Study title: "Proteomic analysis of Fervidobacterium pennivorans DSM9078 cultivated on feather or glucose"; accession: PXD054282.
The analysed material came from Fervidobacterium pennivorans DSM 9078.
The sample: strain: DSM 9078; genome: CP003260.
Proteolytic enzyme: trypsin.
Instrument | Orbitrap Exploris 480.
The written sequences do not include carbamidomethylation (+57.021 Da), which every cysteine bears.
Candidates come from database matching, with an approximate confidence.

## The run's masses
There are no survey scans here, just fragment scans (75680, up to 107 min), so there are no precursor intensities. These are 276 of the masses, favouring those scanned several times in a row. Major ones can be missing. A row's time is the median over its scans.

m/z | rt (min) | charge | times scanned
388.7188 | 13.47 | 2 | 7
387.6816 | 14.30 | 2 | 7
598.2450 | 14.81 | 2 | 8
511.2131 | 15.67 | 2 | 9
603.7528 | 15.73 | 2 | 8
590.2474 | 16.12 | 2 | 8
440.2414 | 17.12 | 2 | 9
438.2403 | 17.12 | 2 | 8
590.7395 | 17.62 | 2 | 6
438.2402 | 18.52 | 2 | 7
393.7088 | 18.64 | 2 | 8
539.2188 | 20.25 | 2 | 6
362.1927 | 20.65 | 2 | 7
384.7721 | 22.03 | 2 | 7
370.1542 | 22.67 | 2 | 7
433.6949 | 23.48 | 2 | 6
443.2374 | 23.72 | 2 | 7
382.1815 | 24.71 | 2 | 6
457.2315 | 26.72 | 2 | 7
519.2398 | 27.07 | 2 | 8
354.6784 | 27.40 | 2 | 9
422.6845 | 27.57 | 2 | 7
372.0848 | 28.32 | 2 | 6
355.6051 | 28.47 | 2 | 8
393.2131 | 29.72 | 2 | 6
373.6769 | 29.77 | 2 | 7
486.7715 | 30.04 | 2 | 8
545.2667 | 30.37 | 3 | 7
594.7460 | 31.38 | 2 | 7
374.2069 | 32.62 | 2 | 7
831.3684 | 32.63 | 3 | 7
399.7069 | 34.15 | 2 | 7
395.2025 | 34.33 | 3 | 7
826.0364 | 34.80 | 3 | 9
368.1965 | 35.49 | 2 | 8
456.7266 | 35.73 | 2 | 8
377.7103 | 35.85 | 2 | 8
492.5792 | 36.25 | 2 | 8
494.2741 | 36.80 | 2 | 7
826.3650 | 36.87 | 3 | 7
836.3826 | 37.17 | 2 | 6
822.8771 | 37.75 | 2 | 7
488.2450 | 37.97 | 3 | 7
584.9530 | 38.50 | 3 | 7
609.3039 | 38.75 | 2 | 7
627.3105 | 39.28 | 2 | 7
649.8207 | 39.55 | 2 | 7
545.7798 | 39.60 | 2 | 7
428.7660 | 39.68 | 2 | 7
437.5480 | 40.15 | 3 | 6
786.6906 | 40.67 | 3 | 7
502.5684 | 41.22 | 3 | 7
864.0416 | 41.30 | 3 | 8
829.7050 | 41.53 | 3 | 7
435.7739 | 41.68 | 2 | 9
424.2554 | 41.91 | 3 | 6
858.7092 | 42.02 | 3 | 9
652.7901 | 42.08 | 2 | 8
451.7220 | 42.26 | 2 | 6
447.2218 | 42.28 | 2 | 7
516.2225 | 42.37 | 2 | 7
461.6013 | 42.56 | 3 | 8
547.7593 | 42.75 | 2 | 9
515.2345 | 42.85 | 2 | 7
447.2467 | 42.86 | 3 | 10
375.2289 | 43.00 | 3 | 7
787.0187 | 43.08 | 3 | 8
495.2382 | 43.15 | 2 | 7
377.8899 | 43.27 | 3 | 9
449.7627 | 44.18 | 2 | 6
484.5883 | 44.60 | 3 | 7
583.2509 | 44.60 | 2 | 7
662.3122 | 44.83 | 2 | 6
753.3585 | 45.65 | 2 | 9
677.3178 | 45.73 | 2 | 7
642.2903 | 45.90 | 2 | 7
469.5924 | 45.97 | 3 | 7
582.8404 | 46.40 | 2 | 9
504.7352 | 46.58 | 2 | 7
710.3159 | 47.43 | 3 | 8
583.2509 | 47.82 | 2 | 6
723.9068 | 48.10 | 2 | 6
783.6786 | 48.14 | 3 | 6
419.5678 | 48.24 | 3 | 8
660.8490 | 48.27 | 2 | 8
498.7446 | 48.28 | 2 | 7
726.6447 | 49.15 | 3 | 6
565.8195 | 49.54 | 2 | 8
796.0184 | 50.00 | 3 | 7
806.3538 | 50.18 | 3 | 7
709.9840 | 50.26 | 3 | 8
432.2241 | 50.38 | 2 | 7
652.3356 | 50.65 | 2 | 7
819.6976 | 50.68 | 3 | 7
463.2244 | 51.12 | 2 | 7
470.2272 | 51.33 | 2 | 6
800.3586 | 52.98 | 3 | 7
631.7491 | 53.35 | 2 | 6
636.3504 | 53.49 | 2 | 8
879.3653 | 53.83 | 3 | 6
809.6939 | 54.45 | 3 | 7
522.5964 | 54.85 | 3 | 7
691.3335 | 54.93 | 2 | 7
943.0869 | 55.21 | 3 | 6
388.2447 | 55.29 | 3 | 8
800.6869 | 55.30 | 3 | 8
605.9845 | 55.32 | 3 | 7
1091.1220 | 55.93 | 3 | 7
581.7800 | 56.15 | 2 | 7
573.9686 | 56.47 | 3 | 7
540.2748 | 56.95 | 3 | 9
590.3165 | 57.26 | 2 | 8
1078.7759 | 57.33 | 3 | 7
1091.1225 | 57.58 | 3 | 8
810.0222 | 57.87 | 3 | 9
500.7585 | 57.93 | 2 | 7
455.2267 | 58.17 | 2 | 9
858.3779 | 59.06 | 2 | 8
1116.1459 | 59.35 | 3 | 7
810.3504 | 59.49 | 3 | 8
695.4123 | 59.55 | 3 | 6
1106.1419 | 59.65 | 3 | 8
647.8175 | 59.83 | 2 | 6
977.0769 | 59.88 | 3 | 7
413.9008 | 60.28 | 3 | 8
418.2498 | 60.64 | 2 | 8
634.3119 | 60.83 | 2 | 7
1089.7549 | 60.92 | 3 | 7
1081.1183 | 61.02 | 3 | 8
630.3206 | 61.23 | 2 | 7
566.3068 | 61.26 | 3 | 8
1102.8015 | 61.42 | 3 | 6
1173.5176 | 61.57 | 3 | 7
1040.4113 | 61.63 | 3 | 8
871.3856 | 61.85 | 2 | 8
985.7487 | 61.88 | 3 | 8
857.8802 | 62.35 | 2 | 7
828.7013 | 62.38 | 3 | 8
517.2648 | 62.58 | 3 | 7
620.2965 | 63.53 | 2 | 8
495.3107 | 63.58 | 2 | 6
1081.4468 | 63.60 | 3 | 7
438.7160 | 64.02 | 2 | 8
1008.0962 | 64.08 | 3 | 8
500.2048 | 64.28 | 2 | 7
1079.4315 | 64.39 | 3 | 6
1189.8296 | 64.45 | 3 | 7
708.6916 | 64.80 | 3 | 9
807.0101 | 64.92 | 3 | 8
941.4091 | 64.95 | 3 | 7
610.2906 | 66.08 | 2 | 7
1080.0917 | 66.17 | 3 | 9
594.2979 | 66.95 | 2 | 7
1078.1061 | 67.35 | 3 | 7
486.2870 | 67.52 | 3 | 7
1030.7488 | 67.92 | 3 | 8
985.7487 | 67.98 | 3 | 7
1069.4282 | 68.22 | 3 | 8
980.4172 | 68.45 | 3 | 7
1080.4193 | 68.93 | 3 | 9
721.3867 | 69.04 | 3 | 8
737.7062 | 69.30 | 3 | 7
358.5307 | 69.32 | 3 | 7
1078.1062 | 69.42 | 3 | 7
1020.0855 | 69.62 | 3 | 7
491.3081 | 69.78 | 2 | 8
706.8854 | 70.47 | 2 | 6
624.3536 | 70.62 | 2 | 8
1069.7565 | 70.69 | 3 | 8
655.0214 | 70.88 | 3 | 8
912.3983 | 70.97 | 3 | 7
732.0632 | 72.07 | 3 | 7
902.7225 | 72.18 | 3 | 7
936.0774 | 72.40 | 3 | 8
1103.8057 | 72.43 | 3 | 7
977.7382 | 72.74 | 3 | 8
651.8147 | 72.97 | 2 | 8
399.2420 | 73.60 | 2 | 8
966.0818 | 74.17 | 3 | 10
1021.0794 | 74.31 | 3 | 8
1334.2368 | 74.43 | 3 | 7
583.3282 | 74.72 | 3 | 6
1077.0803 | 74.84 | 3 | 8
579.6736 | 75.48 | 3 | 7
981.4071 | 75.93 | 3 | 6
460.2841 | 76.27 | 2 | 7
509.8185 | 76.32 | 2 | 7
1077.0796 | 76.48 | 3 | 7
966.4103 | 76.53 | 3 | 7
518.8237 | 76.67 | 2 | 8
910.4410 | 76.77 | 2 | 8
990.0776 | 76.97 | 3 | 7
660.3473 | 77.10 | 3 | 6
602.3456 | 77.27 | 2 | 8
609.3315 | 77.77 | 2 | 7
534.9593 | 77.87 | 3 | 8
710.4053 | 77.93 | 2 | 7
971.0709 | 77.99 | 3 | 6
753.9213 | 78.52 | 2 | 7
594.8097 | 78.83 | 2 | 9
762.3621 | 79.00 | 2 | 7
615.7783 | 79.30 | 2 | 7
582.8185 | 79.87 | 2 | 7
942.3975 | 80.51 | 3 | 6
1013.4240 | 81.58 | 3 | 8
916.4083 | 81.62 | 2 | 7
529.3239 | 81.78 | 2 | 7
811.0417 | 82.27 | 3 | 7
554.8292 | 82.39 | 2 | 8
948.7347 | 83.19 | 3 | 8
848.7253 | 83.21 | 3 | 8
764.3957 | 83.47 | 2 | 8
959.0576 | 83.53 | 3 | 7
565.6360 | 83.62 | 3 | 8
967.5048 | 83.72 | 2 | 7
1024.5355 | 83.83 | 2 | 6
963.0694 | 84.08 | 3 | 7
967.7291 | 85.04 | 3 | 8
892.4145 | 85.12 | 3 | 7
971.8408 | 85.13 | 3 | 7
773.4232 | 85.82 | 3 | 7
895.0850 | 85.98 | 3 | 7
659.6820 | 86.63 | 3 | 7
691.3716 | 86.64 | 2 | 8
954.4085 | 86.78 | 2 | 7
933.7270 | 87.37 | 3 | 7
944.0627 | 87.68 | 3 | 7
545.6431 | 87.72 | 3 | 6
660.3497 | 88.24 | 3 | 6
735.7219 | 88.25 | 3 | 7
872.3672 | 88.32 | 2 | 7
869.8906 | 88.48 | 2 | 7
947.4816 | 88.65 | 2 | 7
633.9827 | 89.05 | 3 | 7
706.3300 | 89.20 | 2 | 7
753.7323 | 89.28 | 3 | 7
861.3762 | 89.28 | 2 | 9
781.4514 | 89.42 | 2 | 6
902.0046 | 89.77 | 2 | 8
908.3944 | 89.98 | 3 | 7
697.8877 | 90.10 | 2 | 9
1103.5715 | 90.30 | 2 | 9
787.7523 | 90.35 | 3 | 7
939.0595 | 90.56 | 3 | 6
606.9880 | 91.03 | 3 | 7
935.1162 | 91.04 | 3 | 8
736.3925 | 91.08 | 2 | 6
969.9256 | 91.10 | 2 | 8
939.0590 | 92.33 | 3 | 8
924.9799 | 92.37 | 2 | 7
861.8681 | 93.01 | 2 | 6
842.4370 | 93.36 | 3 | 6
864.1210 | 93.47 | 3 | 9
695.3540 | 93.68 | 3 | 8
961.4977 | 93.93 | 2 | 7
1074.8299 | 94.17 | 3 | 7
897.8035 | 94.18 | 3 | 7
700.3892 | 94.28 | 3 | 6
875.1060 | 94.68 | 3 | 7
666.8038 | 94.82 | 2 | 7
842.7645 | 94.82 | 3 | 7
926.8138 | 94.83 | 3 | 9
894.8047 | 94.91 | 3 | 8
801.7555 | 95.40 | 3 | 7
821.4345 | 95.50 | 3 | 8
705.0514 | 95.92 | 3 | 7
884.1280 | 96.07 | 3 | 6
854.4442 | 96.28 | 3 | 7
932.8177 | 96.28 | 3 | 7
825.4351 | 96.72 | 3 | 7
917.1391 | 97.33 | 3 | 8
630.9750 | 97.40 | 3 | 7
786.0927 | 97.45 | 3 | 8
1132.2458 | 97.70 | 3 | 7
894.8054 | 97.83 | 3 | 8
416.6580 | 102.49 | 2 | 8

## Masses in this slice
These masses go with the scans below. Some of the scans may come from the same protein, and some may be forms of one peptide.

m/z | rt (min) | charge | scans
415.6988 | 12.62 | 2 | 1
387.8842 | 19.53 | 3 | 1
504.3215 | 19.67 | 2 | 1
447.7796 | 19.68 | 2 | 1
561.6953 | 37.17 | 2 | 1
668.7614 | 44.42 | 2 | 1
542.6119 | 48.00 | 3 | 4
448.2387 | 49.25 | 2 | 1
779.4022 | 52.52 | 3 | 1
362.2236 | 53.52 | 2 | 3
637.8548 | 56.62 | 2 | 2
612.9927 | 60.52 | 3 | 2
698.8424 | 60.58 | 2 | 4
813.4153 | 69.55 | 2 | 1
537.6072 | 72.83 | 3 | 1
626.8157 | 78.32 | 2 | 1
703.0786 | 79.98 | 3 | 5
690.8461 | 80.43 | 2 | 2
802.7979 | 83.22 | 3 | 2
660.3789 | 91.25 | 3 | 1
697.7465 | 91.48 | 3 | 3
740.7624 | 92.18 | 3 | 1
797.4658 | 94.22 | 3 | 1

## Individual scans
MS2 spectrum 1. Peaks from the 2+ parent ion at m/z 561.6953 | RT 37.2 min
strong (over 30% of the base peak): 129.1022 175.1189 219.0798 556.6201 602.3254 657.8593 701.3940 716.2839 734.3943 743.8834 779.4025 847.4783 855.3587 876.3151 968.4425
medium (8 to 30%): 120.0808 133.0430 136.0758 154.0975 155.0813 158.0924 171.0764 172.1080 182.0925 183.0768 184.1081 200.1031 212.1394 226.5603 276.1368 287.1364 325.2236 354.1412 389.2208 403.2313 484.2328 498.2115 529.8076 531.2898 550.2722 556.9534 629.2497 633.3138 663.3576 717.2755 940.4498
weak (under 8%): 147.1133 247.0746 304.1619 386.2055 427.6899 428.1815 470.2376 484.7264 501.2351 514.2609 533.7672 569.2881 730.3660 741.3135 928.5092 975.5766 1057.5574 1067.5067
What each peak is:
175.12  y1
716.28  y5
876.32  y6
219.08  a2
133.04  imm C(cam)
629.25  y4
498.21  y3
136.08  imm Y
158.09  y1-NH3
247.07  b2
Proposed sequence: DMCSMYCR
Conf.: 0.85
Alternative assignments: none
From: L-lysine 2,3-aminomutase (Ferpe_0541, H9UAY6)

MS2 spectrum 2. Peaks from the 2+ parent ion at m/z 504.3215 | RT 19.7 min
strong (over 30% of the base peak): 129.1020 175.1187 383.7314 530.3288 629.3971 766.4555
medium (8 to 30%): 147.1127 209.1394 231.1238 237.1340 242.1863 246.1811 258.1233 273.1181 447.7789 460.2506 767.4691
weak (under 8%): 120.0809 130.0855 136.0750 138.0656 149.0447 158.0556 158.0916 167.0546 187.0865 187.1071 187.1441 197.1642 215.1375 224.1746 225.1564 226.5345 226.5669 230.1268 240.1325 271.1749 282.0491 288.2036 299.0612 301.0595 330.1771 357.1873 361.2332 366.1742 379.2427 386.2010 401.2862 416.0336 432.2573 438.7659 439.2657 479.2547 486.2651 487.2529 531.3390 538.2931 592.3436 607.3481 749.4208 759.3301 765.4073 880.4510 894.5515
What each peak is:
383.73  y6²⁺
766.46  y6
629.40  y5
175.12  y1
530.33  y4
447.78  y7²⁺
209.14  int. HV-CO
237.13  int. HV
242.19  b2
401.29  y3
361.23  b3-H2O
158.09  y1-NH3
894.55  y7
288.20  y2
379.24  b3
439.27  y7-NH3²⁺
271.17  y2-NH3
224.17  b2-H2O
366.17  int. HVE
225.16  b2-NH3
Proposed sequence: IKHVEIIR
Conf.: 0.99
Alternative assignments: none
From: L-lysine 2,3-aminomutase (Ferpe_0541, H9UAY6)

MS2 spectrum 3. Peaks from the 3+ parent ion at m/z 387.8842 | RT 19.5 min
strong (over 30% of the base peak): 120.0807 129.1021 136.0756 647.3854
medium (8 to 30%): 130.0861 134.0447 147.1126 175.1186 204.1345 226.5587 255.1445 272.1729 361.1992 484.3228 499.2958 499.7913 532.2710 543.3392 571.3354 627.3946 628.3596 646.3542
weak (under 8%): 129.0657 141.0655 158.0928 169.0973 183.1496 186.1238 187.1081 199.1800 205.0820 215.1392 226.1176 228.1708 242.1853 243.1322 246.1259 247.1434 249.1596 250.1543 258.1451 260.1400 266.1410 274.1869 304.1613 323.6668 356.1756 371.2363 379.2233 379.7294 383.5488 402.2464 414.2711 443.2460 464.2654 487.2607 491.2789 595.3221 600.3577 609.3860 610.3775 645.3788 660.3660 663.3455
What each peak is:
136.08  imm Y
175.12  y1
499.30  y4
499.79  y8²⁺
402.25  y3
323.67  b5-NH3²⁺
158.09  y1-NH3
274.19  y2
249.16  a2
250.15  y4²⁺
663.35  b5
443.25  y7²⁺
491.28  y8-NH3²⁺
Proposed sequence: YIRETPQVR
Conf.: 0.95
Alternative assignments: none
From: L-lysine 2,3-aminomutase (Ferpe_0541, H9UAY6)

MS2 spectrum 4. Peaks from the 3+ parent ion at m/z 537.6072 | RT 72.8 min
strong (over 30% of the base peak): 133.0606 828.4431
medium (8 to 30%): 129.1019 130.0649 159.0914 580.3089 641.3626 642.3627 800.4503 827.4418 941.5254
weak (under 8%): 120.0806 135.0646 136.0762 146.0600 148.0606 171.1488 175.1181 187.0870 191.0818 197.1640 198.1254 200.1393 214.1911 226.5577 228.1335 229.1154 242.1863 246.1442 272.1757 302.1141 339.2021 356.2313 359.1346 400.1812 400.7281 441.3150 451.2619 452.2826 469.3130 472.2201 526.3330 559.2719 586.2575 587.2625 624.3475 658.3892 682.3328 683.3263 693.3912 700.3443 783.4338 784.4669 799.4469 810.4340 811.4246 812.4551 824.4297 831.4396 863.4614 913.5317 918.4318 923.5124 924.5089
What each peak is:
580.31  y4
693.39  y5
175.12  y1
451.26  y3
136.08  imm Y
682.33  y11-H2O²⁺
824.43  y6
918.43  b8
Proposed sequence: TKQ[+0.9840]EIDAMIEYIR
Conf.: 0.50
Alternative assignments: none
From: L-lysine 2,3-aminomutase (Ferpe_0541, H9UAY6), if the peptide is right

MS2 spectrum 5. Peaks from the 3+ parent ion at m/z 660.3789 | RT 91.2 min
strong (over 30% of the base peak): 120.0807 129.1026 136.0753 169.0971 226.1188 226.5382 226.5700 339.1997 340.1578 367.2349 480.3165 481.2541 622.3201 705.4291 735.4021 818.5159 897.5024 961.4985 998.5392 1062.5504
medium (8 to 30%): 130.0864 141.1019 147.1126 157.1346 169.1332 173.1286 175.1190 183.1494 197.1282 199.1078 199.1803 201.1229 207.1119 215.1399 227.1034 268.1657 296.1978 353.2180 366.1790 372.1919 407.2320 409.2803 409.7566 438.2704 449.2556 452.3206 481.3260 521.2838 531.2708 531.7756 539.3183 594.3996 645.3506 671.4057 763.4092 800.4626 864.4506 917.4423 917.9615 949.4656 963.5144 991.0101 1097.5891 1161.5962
What each peak is:
961.50  y8
705.43  b7
897.50  y16-NH3²⁺
226.12  int. PQ
481.25  y8²⁺
818.52  b8
480.32  b5
339.20  int. LPQ
129.10  y1-H2O
735.40  y6
367.23  b4
622.32  y5
1062.55  y9
169.10  b2
227.10  int. PE
438.27  int. VLPQ
864.45  y7
268.17  b3
199.11  int. TP
296.20  int. PVV
197.13  int. PV
671.41  y6-CH4SO
201.12  int. VT
147.11  y1
169.13  int. PV-CO
215.14  int. LT
173.13  int. VT-CO
409.28  int. PVVL
531.78  y9²⁺
449.26  y8-CH4SO²⁺
452.32  a5
141.10  a2
539.32  int. PQIVT
521.28  y4
407.23  y3
130.09  y1-NH3
Proposed sequence: APVVLPQIVTPELTNM[+15.9949]LK
Conf.: 0.99
Alternative assignments: none
From: L-lysine 2,3-aminomutase (Ferpe_0541, H9UAY6)

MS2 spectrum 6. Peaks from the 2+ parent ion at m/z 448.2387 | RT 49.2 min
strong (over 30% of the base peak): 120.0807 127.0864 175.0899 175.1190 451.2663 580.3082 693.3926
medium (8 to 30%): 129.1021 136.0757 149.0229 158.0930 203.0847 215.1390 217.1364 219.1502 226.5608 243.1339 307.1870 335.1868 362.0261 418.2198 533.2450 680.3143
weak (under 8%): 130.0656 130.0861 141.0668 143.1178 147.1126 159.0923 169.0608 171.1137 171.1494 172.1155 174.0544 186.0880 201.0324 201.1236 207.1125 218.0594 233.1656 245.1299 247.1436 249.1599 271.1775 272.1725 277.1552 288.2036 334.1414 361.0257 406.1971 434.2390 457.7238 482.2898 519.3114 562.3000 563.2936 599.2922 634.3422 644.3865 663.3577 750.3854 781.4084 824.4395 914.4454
What each peak is:
693.39  y5
175.09  a2
580.31  y4
451.27  y3
175.12  y1
203.08  b2
136.08  imm Y
217.14  int. MI-CO
243.13  int. IE
215.14  int. IE-CO
158.09  y1-NH3
271.18  y2-NH3
824.44  y6
562.30  y4-H2O
288.20  y2
434.24  y3-NH3
406.20  int. IEY
249.16  int. YI-CO
245.13  int. MI
277.16  int. YI
Proposed sequence: AMIEYIR
Conf.: 0.99
Alternative assignments: none
From: L-lysine 2,3-aminomutase (Ferpe_0541, H9UAY6)

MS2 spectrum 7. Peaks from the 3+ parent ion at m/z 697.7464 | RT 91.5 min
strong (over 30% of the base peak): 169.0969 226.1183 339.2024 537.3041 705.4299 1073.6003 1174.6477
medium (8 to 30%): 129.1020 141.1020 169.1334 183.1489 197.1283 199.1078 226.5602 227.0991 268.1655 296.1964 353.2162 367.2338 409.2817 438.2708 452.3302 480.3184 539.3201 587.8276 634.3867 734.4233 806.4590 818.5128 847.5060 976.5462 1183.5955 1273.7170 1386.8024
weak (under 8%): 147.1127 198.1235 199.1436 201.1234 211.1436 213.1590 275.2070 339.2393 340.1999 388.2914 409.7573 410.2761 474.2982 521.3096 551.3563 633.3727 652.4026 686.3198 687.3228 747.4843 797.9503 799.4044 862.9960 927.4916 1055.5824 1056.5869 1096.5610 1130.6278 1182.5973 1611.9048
Relative to scan 5, the neutral mass is about 112.10 Da heavier. Recurring here: that scan's b2, b3, b4, b5, b7, b8 and y1. Shifted by that mass: that scan's y4 to 633.37 (y5 here), y5 to 734.42 (y6 here), y6 to 847.51 (y7 here), y7 to 976.55 (y8 here), y8 to 1073.60 (y9 here).
What each peak is:
1073.60  y9
226.12  int. PQ
1174.65  y10
169.10  b2
339.20  int. LPQ
705.43  b7
537.30  y9²⁺
1273.72  y11
268.17  b3
806.46  y14²⁺
367.23  b4
141.10  a2
480.32  b5
818.51  b8
438.27  int. VLPQ
296.20  int. PVV
197.13  int. PV
183.15  int. LP-CO
847.51  y7
169.13  int. PV-CO
129.10  y1-H2O
1386.80  y12
734.42  y6
976.55  y8
539.32  int. PQIVT
587.83  y10²⁺
409.28  int. PVVL
199.11  int. TP
199.14  int. VV
339.24  a4
275.21  y2
147.11  y1
863.00  y15²⁺
633.37  y5
211.14  int. LP
198.12  int. PQ-CO
686.32  int. PELTNM
201.12  int. VT
213.16  int. VL
797.95  y14-NH3²⁺
1056.59  y9-H2O M+1
1055.58  y9-H2O
388.29  y3
1611.90  y14
Proposed sequence: APVVLPQIVTPELTNMLKK
Conf.: 0.98
Alternative assignments: none
From: L-lysine 2,3-aminomutase (Ferpe_0541, H9UAY6)

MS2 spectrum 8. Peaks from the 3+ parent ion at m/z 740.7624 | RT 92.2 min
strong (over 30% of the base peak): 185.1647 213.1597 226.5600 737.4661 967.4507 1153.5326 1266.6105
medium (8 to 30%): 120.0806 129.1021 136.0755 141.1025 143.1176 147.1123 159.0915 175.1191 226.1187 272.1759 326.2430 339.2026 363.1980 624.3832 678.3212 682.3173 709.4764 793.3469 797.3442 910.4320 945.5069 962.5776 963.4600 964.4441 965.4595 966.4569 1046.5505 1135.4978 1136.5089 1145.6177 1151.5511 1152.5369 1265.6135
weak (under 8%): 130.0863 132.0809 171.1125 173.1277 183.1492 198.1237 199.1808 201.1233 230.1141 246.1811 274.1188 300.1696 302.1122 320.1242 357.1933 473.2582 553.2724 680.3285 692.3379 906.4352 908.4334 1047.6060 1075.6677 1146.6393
What each peak is:
737.47  b7
945.51  y8
962.58  b9
129.10  y1-H2O
1046.55  y9
624.38  b6
147.11  y1
709.48  a7
1145.62  y10
130.09  y1-NH3
473.26  y8²⁺
1075.67  b10
Proposed sequence: TRAPVVLPQIVTPELTNMLK
Conf.: 0.90
Alternative assignments: none
From: L-lysine 2,3-aminomutase (Ferpe_0541, H9UAY6)

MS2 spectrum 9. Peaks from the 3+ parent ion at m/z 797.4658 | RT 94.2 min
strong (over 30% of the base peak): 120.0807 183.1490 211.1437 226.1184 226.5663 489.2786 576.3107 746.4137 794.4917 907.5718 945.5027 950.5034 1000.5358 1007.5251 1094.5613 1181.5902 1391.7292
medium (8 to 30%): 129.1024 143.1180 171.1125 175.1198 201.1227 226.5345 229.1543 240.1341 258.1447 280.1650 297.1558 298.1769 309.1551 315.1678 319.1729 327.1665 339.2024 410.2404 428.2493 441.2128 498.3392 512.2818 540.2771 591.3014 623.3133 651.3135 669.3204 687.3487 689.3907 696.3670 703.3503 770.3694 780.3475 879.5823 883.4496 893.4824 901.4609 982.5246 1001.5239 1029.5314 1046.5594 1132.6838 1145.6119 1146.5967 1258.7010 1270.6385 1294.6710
Against scan 8, the neutral mass is about 170.11 Da heavier. The peaks in common include scan 8's y8, y9 and y10. Moved by the same mass: scan 8's b6 to 794.49 (b8 here), b7 to 907.57 (b9 here), b9 to 1132.68 (b11 here).
What each peak is:
907.57  b9
945.50  y8
794.49  b8
143.12  a2
879.58  a9
1145.61  y10
339.20  b7-H2O²⁺
1046.56  y9
171.11  b2
129.10  y1-H2O
1029.53  y9-NH3
1132.68  b11
1258.70  y11
Proposed sequence: IGTRAPVVLPQIVTPELTNMLK
Conf.: 0.90
Alternative assignments: none
From: L-lysine 2,3-aminomutase (Ferpe_0541, H9UAY6)

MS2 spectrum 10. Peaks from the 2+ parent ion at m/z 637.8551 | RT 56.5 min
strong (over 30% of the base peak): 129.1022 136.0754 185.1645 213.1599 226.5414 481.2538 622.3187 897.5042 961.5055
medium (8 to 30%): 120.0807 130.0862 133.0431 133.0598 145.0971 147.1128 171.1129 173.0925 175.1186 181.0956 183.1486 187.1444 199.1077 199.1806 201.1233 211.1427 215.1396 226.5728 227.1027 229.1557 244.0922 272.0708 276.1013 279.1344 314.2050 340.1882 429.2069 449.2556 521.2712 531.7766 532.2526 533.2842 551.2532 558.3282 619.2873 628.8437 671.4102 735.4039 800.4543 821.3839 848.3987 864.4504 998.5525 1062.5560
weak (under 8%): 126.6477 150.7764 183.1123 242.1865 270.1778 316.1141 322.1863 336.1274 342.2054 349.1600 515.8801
Against scan 5, the neutral mass is about 704.42 Da lighter. The peaks in common include scan 5's y4, y5, y6, y7, y8, y8²⁺, y9 and y9²⁺.
What each peak is:
185.16  a2
213.16  b2
481.25  y8²⁺
129.10  y1-H2O
897.50  y8-CH4SO
961.51  y8
622.32  y5
864.45  y7
735.40  y6
147.11  y1
998.55  y9-CH4SO
1062.56  y9
314.21  b3
449.26  y8-CH4SO²⁺
800.45  y7-CH4SO
130.09  y1-NH3
521.27  y4
531.78  y9²⁺
628.84  parent-H2O²⁺
340.19  int. PEL
671.41  y6-CH4SO
242.19  y2-H2O
Proposed sequence: IVTPELTNM[+15.9949]LK
Conf.: 0.99
Alternative assignments: none
From: L-lysine 2,3-aminomutase (Ferpe_0541, H9UAY6)

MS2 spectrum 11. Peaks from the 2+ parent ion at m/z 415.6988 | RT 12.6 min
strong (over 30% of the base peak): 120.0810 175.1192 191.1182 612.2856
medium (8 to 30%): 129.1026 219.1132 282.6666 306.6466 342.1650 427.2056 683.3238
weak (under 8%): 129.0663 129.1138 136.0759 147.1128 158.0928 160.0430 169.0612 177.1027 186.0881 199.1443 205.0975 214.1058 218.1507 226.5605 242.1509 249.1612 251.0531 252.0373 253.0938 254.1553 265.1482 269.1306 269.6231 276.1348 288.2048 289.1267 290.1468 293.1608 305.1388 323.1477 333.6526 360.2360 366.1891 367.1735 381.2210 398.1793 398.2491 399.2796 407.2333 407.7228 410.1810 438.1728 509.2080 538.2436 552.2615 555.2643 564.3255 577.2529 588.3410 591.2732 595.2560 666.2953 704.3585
What each peak is:
120.08  imm F
612.29  y5
175.12  y1
191.12  a2
683.32  y6
342.17  y6²⁺
427.21  y3
306.65  y5²⁺
219.11  b2
290.15  y2
595.26  y5-NH3
269.62  y4-NH3²⁺
555.26  y4
158.09  y1-NH3
666.30  y6-NH3
186.09  int. GQ
410.18  y3-NH3
269.13  y4-H2O²⁺
253.09  int. HD
129.07  int. AG
538.24  y4-NH3
333.65  y6-NH3²⁺
323.15  int. GQH
276.13  b3
438.17  int. GQHD
129.11  imm R
Proposed sequence: FAGQHDR
Conf.: 0.99
Alternative assignments: none
From: L-lysine 2,3-aminomutase (Ferpe_0541, H9UAY6)

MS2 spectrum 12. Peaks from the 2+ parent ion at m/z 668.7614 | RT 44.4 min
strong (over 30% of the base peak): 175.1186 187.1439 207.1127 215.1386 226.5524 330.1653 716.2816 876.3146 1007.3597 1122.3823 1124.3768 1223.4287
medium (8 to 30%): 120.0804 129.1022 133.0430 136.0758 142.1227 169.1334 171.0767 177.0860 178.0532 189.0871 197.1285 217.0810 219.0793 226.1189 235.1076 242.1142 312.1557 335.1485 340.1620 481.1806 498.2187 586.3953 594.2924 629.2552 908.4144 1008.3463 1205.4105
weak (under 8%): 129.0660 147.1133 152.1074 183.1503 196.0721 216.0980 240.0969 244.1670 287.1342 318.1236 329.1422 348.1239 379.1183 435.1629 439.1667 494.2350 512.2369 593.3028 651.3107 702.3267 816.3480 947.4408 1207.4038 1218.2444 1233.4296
Against scan 1, the neutral mass is about 214.13 Da heavier. Shared peaks include scan 1's y1, y4, y5 and y6.
What each peak is:
1122.38  y8
876.31  y6
1223.43  y9
187.14  a2
716.28  y5
1007.36  y7
330.17  b3
175.12  y1
215.14  b2
136.08  imm Y
197.13  b2-H2O
312.16  b3-H2O
629.26  y4
133.04  imm C(cam)
189.09  int. TD-CO
219.08  int. SM
1205.41  y9-H2O
217.08  int. TD
335.15  y2
481.18  y3-NH3
318.12  y2-NH3
348.12  int. TDM
Proposed sequence: ITDMCSMYCR
Conf.: 0.99
Alternative assignments: none
From: L-lysine 2,3-aminomutase (Ferpe_0541, H9UAY6)

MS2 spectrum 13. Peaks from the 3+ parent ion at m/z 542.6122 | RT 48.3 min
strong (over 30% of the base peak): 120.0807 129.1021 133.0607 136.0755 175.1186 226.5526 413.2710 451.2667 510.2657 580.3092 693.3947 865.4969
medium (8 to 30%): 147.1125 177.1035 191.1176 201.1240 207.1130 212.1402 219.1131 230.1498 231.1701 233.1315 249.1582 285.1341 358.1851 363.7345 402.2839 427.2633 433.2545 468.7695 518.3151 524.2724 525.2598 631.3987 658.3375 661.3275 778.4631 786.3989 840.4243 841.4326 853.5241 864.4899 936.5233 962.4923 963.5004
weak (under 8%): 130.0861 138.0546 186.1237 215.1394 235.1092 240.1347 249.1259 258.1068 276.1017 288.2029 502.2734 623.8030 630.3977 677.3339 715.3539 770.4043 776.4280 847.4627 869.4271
Compared with scan 6, this peptide measures about 730.35 Da heavier. Shared peaks include that scan's y1, y2, y3, y4 and y5.
What each peak is:
580.31  y4
693.39  y5
175.12  y1
451.27  y3
136.08  imm Y
786.40  b7
433.25  y3-H2O
840.42  y6
230.15  b2
212.14  b2-H2O
963.50  y8-CH4SO M+1
962.49  y8-CH4SO
358.19  b6²⁺
288.20  y2
847.46  y7-CH4SO
776.43  y6-CH4SO
Proposed sequence: TKQEIDAM[+15.9949]IEYIR
Conf.: 0.99
Alternative assignments: none
From: L-lysine 2,3-aminomutase (Ferpe_0541, H9UAY6)

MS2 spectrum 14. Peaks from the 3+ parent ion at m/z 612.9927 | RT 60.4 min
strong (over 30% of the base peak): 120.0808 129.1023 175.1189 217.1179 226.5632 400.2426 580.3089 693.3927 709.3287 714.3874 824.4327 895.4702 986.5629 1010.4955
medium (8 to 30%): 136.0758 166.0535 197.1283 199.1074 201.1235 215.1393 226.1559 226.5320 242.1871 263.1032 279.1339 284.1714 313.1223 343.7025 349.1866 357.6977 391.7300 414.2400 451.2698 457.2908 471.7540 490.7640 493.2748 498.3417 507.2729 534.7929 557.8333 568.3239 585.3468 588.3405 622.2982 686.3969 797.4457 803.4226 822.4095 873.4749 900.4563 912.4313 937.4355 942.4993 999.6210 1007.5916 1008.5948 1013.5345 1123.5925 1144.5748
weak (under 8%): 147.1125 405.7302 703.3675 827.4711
Against scan 6, the neutral mass is about 941.49 Da heavier. Shared peaks include that scan's y1, y3, y4, y5 and y6. Shifted by that mass: scan 6's b2 to 1144.57 (b10 here).
What each peak is:
1010.50  y8
693.39  y5
580.31  y4
895.47  y7
824.43  y6
175.12  y1
714.39  b6
357.70  b6²⁺
451.27  y3
471.75  b8²⁺
414.24  b7²⁺
136.08  imm Y
349.19  b6-NH3²⁺
457.29  b4
507.27  b9²⁺
1013.53  b9
585.35  b5
942.50  b8
284.17  b5-H2O²⁺
1144.57  b10
568.32  b5-NH3
686.40  a6
405.73  b7-NH3²⁺
827.47  b7
Proposed sequence: ARTKQEIDAMIEYIR
Conf.: 0.99
Alternative assignments: none
From: L-lysine 2,3-aminomutase (Ferpe_0541, H9UAY6)

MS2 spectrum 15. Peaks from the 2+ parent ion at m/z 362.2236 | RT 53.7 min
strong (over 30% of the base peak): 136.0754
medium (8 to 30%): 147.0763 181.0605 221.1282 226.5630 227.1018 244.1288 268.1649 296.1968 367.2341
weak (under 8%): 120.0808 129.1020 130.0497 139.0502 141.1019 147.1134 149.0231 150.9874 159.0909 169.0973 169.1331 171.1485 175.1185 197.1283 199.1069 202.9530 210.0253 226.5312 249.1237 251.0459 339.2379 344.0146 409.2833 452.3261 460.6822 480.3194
Compared with scan 7, this peptide measures about 1367.78 Da lighter. Recurring here: that scan's b2, b3, b4 and b5.
What each peak is:
244.13  y2
296.20  int. PVV
367.23  b4
147.08  y1
227.10  y2-NH3
268.16  b3
409.28  int. PVVL
130.05  y1-NH3
480.32  b5
141.10  a2
169.10  b2
339.24  a4
452.33  a5
Proposed sequence: APVVLPQ
Conf.: 0.95
Alternative assignments: none
From: L-lysine 2,3-aminomutase (Ferpe_0541, H9UAY6)

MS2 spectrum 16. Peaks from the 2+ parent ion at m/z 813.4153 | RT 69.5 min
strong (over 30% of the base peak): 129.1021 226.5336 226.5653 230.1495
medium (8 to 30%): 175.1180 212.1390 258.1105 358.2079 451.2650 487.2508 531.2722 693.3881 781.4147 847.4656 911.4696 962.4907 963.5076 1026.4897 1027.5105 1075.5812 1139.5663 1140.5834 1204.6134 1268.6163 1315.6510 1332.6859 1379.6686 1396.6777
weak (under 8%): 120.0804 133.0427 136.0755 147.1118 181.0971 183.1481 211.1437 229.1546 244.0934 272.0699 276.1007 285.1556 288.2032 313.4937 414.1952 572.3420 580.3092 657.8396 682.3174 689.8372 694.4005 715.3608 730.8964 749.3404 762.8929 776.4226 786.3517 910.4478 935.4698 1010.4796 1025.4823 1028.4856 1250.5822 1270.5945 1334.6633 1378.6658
The same neutral mass as scan 13, in a different charge state, but 21 min later. Recurring here: that scan's b2, y1, y2, y3, y4 and y5.
What each peak is:
230.15  b2
1268.62  y10
1026.49  y8
962.49  y8-CH4SO
358.21  b3
1332.69  y11-CH4SO
1396.68  y11
1204.61  y10-CH4SO
175.12  y1
1139.57  y9
1075.58  y9-CH4SO
911.47  y7
212.14  b2-H2O
847.47  y7-CH4SO
451.27  y3
487.25  b4
1379.67  y11-H2O M+1
781.41  parent-CH4SO²⁺
693.39  y5
136.08  imm Y
1378.67  y11-H2O
689.84  y11-H2O²⁺
762.89  y12²⁺
580.31  y4
288.20  y2
715.36  b6
Proposed sequence: TKQEIDAM[+15.9949]IEYIR
Conf.: 0.99
Alternative assignments: none
From: L-lysine 2,3-aminomutase (Ferpe_0541, H9UAY6)

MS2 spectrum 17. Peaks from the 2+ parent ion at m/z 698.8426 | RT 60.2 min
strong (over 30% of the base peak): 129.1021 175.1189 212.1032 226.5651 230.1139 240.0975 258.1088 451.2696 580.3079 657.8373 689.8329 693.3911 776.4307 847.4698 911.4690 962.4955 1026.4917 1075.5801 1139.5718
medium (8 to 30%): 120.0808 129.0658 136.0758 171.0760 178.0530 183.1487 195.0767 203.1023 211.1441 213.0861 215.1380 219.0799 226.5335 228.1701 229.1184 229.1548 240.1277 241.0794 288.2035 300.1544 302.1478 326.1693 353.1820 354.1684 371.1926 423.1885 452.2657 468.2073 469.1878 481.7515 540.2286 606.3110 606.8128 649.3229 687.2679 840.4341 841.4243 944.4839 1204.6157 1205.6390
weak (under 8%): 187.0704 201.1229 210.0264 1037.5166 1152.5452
Relative to scan 13, the neutral mass is about 229.14 Da lighter. Recurring here: scan 13's y1, y2, y3, y4, y5 and y6.
What each peak is:
962.50  y8-CH4SO
1026.49  y8
1075.58  y9-CH4SO
847.47  y7-CH4SO
258.11  b2
689.83  parent-H2O²⁺
693.39  y5
175.12  y1
240.10  b2-H2O
230.11  a2
580.31  y4
911.47  y7
776.43  y6-CH4SO
451.27  y3
1139.57  y9
469.19  b4-NH3
840.43  y6
540.23  b5-NH3
241.08  b2-NH3
229.12  int. ID
468.21  b4-H2O
136.08  imm Y
219.08  int. AM[+15.9949]
288.20  y2
353.18  b3-H2O
371.19  b3
687.27  b6-NH3
354.17  b3-NH3
300.15  int. IDA
1204.62  y10-CH4SO
187.07  int. DA
201.12  int. ID-CO
Proposed sequence: QEIDAM[+15.9949]IEYIR
Conf.: 0.99
Alternative assignments: none
From: L-lysine 2,3-aminomutase (Ferpe_0541, H9UAY6)

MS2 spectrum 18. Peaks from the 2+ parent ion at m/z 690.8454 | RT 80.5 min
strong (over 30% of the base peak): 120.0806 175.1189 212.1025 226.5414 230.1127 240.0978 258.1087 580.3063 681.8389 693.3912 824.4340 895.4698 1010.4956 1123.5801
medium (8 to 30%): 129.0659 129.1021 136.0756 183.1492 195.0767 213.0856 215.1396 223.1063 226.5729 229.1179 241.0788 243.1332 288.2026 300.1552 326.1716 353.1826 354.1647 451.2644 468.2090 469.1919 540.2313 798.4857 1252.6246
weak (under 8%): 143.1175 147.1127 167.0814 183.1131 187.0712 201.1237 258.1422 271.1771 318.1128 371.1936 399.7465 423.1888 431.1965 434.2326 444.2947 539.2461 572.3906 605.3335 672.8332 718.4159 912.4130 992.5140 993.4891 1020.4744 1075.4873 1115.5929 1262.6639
Relative to scan 17, the neutral mass is about 15.99 Da lighter. Recurring here: that scan's b2, b3, y1, y2, y3, y4 and y5. Shifted by that mass: that scan's y6 to 824.43, y7 to 895.47, y8 to 1010.50, y9 to 1123.58.
What each peak is:
1010.50  y8
895.47  y7
1123.58  y9
824.43  y6
693.39  y5
240.10  b2-H2O
681.84  parent-H2O²⁺
175.12  y1
258.11  b2
230.11  a2
580.31  y4
469.19  b4-NH3
451.26  y3
136.08  imm Y
215.14  int. EI-CO
229.12  int. ID
540.23  b5-NH3
241.08  b2-NH3
468.21  b4-H2O
243.13  int. EI
354.16  b3-NH3
1252.62  y10
353.18  b3-H2O
300.16  int. IDA
288.20  y2
371.19  b3
539.25  b5-H2O
271.18  y2-NH3
201.12  int. ID-CO
912.41  b8-H2O
318.11  int. DAM
187.07  int. DA
431.20  int. IDAM
Proposed sequence: QEIDAMIEYIR
Conf.: 0.99
Alternative assignments: none
From: L-lysine 2,3-aminomutase (Ferpe_0541, H9UAY6)

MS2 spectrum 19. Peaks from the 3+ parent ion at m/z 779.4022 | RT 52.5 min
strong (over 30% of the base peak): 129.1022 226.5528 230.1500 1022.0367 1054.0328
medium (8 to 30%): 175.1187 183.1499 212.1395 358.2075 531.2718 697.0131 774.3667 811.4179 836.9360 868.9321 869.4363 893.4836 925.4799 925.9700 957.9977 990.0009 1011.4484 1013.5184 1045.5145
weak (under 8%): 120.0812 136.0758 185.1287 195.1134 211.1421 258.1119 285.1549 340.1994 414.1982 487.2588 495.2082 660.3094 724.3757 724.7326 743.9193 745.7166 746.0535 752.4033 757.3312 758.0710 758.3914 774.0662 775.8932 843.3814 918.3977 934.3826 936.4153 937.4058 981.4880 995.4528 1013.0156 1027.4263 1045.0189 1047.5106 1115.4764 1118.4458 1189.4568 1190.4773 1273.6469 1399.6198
Relative to scan 16, this peptide measures about 710.37 Da heavier. Recurring here: that scan's b2, b3, b4 and y1.
What each peak is:
1022.04  y17-CH4SO²⁺
1054.03  y17²⁺
230.15  b2
958.00  y16-CH4SO²⁺
990.00  y16²⁺
869.44  b8-CH4SO
893.48  y15-CH4SO²⁺
868.93  b14²⁺
358.21  b3
175.12  y1
1045.51  y17-NH3²⁺
811.42  y13²⁺
925.48  y15²⁺
212.14  b2-H2O
746.05  y18³⁺ M+1
758.07  parent-CH4SO³⁺
981.49  y16-NH3²⁺
1045.02  y17-H2O²⁺
136.08  imm Y
775.89  y12²⁺
487.26  b4
340.20  b3-H2O
745.72  y18³⁺
1273.65  y10-NH3
Proposed sequence: TKQEIDAM[+15.9949]IEYIRETPQVR
Conf.: 0.90
Alternative assignments: none
From: L-lysine 2,3-aminomutase (Ferpe_0541, H9UAY6)

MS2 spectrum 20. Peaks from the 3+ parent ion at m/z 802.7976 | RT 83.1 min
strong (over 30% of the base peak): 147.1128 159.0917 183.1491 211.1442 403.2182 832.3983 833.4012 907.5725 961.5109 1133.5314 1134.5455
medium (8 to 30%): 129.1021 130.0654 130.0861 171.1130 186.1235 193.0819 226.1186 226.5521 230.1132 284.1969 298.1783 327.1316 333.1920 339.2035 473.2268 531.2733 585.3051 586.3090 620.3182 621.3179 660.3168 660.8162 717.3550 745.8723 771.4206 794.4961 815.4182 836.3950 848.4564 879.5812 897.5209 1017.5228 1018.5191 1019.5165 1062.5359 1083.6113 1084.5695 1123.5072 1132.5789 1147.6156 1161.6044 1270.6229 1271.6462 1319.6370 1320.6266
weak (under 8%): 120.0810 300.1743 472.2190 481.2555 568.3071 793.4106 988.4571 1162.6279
Against scan 9, this peptide measures about 16.00 Da heavier. Shared peaks include scan 9's b2, b8 and b9. Shifted by that mass: that scan's y8 to 961.51, y9 to 1062.54, y10 to 1161.60.
What each peak is:
907.57  b9
961.51  y8
147.11  y1
129.10  y1-H2O
794.50  b8
171.11  b2
130.09  y1-NH3
897.52  y16-NH3²⁺
339.20  b7-H2O²⁺
1062.54  y9
1161.60  y10
879.58  a9
481.26  y8²⁺
Proposed sequence: IGTRAPVVLPQIVTPELTNM[+15.9949]LK
Conf.: 0.90
Alternative assignments: none
From: L-lysine 2,3-aminomutase (Ferpe_0541, H9UAY6)

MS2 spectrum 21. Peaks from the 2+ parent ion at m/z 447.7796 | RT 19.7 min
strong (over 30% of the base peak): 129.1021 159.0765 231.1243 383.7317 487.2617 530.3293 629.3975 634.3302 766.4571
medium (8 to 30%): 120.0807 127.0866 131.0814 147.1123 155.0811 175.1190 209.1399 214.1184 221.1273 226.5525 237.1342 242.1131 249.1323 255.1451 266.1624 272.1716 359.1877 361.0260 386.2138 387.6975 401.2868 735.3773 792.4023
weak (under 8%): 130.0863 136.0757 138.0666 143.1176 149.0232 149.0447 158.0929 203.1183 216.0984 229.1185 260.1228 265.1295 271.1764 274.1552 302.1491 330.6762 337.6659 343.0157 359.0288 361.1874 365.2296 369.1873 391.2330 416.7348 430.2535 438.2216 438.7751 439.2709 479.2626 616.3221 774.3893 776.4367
Against scan 2, the neutral mass is about 113.08 Da lighter. Recurring here: scan 2's y1, y3, y4, y5, y6 and y6²⁺. Shifted by that mass: that scan's b3 to 266.16 (b2 here).
What each peak is:
629.40  y5
383.73  y6²⁺
530.33  y4
766.46  y6
175.12  y1
401.29  y3
266.16  b2
249.13  b2-NH3
439.27  parent-NH3²⁺
271.18  y2-NH3
158.09  y1-NH3
479.26  int. HVEI
438.78  parent-H2O²⁺
365.23  b3
Proposed sequence: KHVEIIR
Conf.: 0.98
Alternative assignments: none
From: L-lysine 2,3-aminomutase (Ferpe_0541, H9UAY6)

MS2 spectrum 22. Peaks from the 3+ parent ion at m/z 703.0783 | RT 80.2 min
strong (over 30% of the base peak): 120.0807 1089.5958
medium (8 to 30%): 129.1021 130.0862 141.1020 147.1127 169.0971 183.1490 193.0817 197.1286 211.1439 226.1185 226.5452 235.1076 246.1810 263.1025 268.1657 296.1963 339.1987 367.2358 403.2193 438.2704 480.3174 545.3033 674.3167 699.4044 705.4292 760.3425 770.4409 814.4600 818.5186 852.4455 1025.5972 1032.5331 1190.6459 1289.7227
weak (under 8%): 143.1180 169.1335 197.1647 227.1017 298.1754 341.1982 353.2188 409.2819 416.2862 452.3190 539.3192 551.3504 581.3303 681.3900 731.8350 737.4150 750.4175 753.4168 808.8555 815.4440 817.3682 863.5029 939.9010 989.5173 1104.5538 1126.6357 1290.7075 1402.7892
Against scan 7, the neutral mass is about 16.00 Da heavier. The peaks in common include scan 7's b2, b3, b4, b5, b7, b8 and y1. Shifted by that mass, divided by the ion's charge: scan 7's y6 to 750.42, y7 to 863.50, y9 to 1089.60, y9²⁺ to 545.30, y10 to 1190.65.
What each peak is:
1089.60  y9
129.10  y1-H2O
147.11  y1
169.10  b2
1025.60  y9-CH4SO
1190.65  y10
141.10  a2
268.17  b3
545.30  y9²⁺
367.24  b4
705.43  b7
814.46  y14²⁺
296.20  int. PVV
438.27  int. VLPQ
818.52  b8
480.32  b5
1289.72  y11
130.09  y1-NH3
539.32  int. PQIVT
863.50  y7
1402.79  y12
298.18  int. VTP
409.28  int. PVVL
750.42  y6
Proposed sequence: APVVLPQIVTPELTNM[+15.9949]LKK
Conf.: 0.99
Alternative assignments: none
From: L-lysine 2,3-aminomutase (Ferpe_0541, H9UAY6)

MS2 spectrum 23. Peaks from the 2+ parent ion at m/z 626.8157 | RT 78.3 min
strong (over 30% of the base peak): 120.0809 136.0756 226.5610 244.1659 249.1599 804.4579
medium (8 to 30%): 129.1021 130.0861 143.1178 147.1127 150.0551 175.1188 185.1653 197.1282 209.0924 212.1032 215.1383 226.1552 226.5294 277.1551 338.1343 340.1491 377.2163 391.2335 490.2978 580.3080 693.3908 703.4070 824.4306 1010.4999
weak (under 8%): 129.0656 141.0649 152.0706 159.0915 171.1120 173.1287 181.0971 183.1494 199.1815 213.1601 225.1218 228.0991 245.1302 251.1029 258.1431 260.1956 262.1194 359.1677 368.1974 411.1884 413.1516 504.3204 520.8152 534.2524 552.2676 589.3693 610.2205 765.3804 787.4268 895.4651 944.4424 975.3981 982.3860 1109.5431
Compared with scan 18, the neutral mass is about 128.06 Da lighter. The peaks in common include scan 18's y1, y4, y5, y6, y7 and y8.
What each peak is:
136.08  imm Y
215.14  a2
1010.50  y8
175.12  y1
693.39  y5
824.43  y6
580.31  y4
340.15  b3-H2O
895.47  y7
225.12  b2-H2O
411.19  b4-H2O
Proposed sequence: EIDAMIEYIR
Conf.: 0.95
Alternative assignments: none
From: L-lysine 2,3-aminomutase (Ferpe_0541, H9UAY6)

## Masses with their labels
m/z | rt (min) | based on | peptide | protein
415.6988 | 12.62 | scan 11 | FAGQHDR | L-lysine 2,3-aminomutase (H9UAY6)
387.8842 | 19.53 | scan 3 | YIRETPQVR | L-lysine 2,3-aminomutase (H9UAY6)
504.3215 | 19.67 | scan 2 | IKHVEIIR | L-lysine 2,3-aminomutase (H9UAY6)
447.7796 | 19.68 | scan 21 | KHVEIIR | L-lysine 2,3-aminomutase (H9UAY6)
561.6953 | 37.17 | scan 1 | DMCSMYCR | L-lysine 2,3-aminomutase (H9UAY6)
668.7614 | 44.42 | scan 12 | ITDMCSMYCR | L-lysine 2,3-aminomutase (H9UAY6)
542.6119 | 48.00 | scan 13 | TKQEIDAM[+15.9949]IEYIR | L-lysine 2,3-aminomutase (H9UAY6)
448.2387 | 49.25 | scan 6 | AMIEYIR | L-lysine 2,3-aminomutase (H9UAY6)
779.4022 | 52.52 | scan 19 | TKQEIDAM[+15.9949]IEYIRETPQVR | L-lysine 2,3-aminomutase (H9UAY6)
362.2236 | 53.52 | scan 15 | APVVLPQ | L-lysine 2,3-aminomutase (H9UAY6)
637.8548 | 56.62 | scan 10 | IVTPELTNM[+15.9949]LK | L-lysine 2,3-aminomutase (H9UAY6)
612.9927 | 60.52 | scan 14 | ARTKQEIDAMIEYIR | L-lysine 2,3-aminomutase (H9UAY6)
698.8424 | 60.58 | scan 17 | QEIDAM[+15.9949]IEYIR | L-lysine 2,3-aminomutase (H9UAY6)
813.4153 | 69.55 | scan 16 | TKQEIDAM[+15.9949]IEYIR | L-lysine 2,3-aminomutase (H9UAY6)
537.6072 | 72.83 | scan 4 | TKQ[+0.9840]EIDAMIEYIR (only a guess) | L-lysine 2,3-aminomutase (H9UAY6), if the peptide is right
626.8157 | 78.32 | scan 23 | EIDAMIEYIR | L-lysine 2,3-aminomutase (H9UAY6)
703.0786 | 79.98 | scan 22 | APVVLPQIVTPELTNM[+15.9949]LKK | L-lysine 2,3-aminomutase (H9UAY6)
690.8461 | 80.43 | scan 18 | QEIDAMIEYIR | L-lysine 2,3-aminomutase (H9UAY6)
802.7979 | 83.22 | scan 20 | IGTRAPVVLPQIVTPELTNM[+15.9949]LK | L-lysine 2,3-aminomutase (H9UAY6)
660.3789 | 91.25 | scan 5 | APVVLPQIVTPELTNM[+15.9949]LK | L-lysine 2,3-aminomutase (H9UAY6)
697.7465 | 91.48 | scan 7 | APVVLPQIVTPELTNMLKK | L-lysine 2,3-aminomutase (H9UAY6)
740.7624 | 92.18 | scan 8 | TRAPVVLPQIVTPELTNMLK | L-lysine 2,3-aminomutase (H9UAY6)
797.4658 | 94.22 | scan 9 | IGTRAPVVLPQIVTPELTNMLK | L-lysine 2,3-aminomutase (H9UAY6)

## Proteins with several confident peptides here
- Scans 1, 2, 3, 5, 6, 7, 8, 9, 10, 11, 12, 13, 14, 15, 16, 17, 18, 19, 20, 21, 22 and 23: 18 peptides of L-lysine 2,3-aminomutase (Ferpe_0541, H9UAY6). These scans cover residues 123-132, 139-166 and 193-223 of its 427 residues. Scan 4 may belong here too.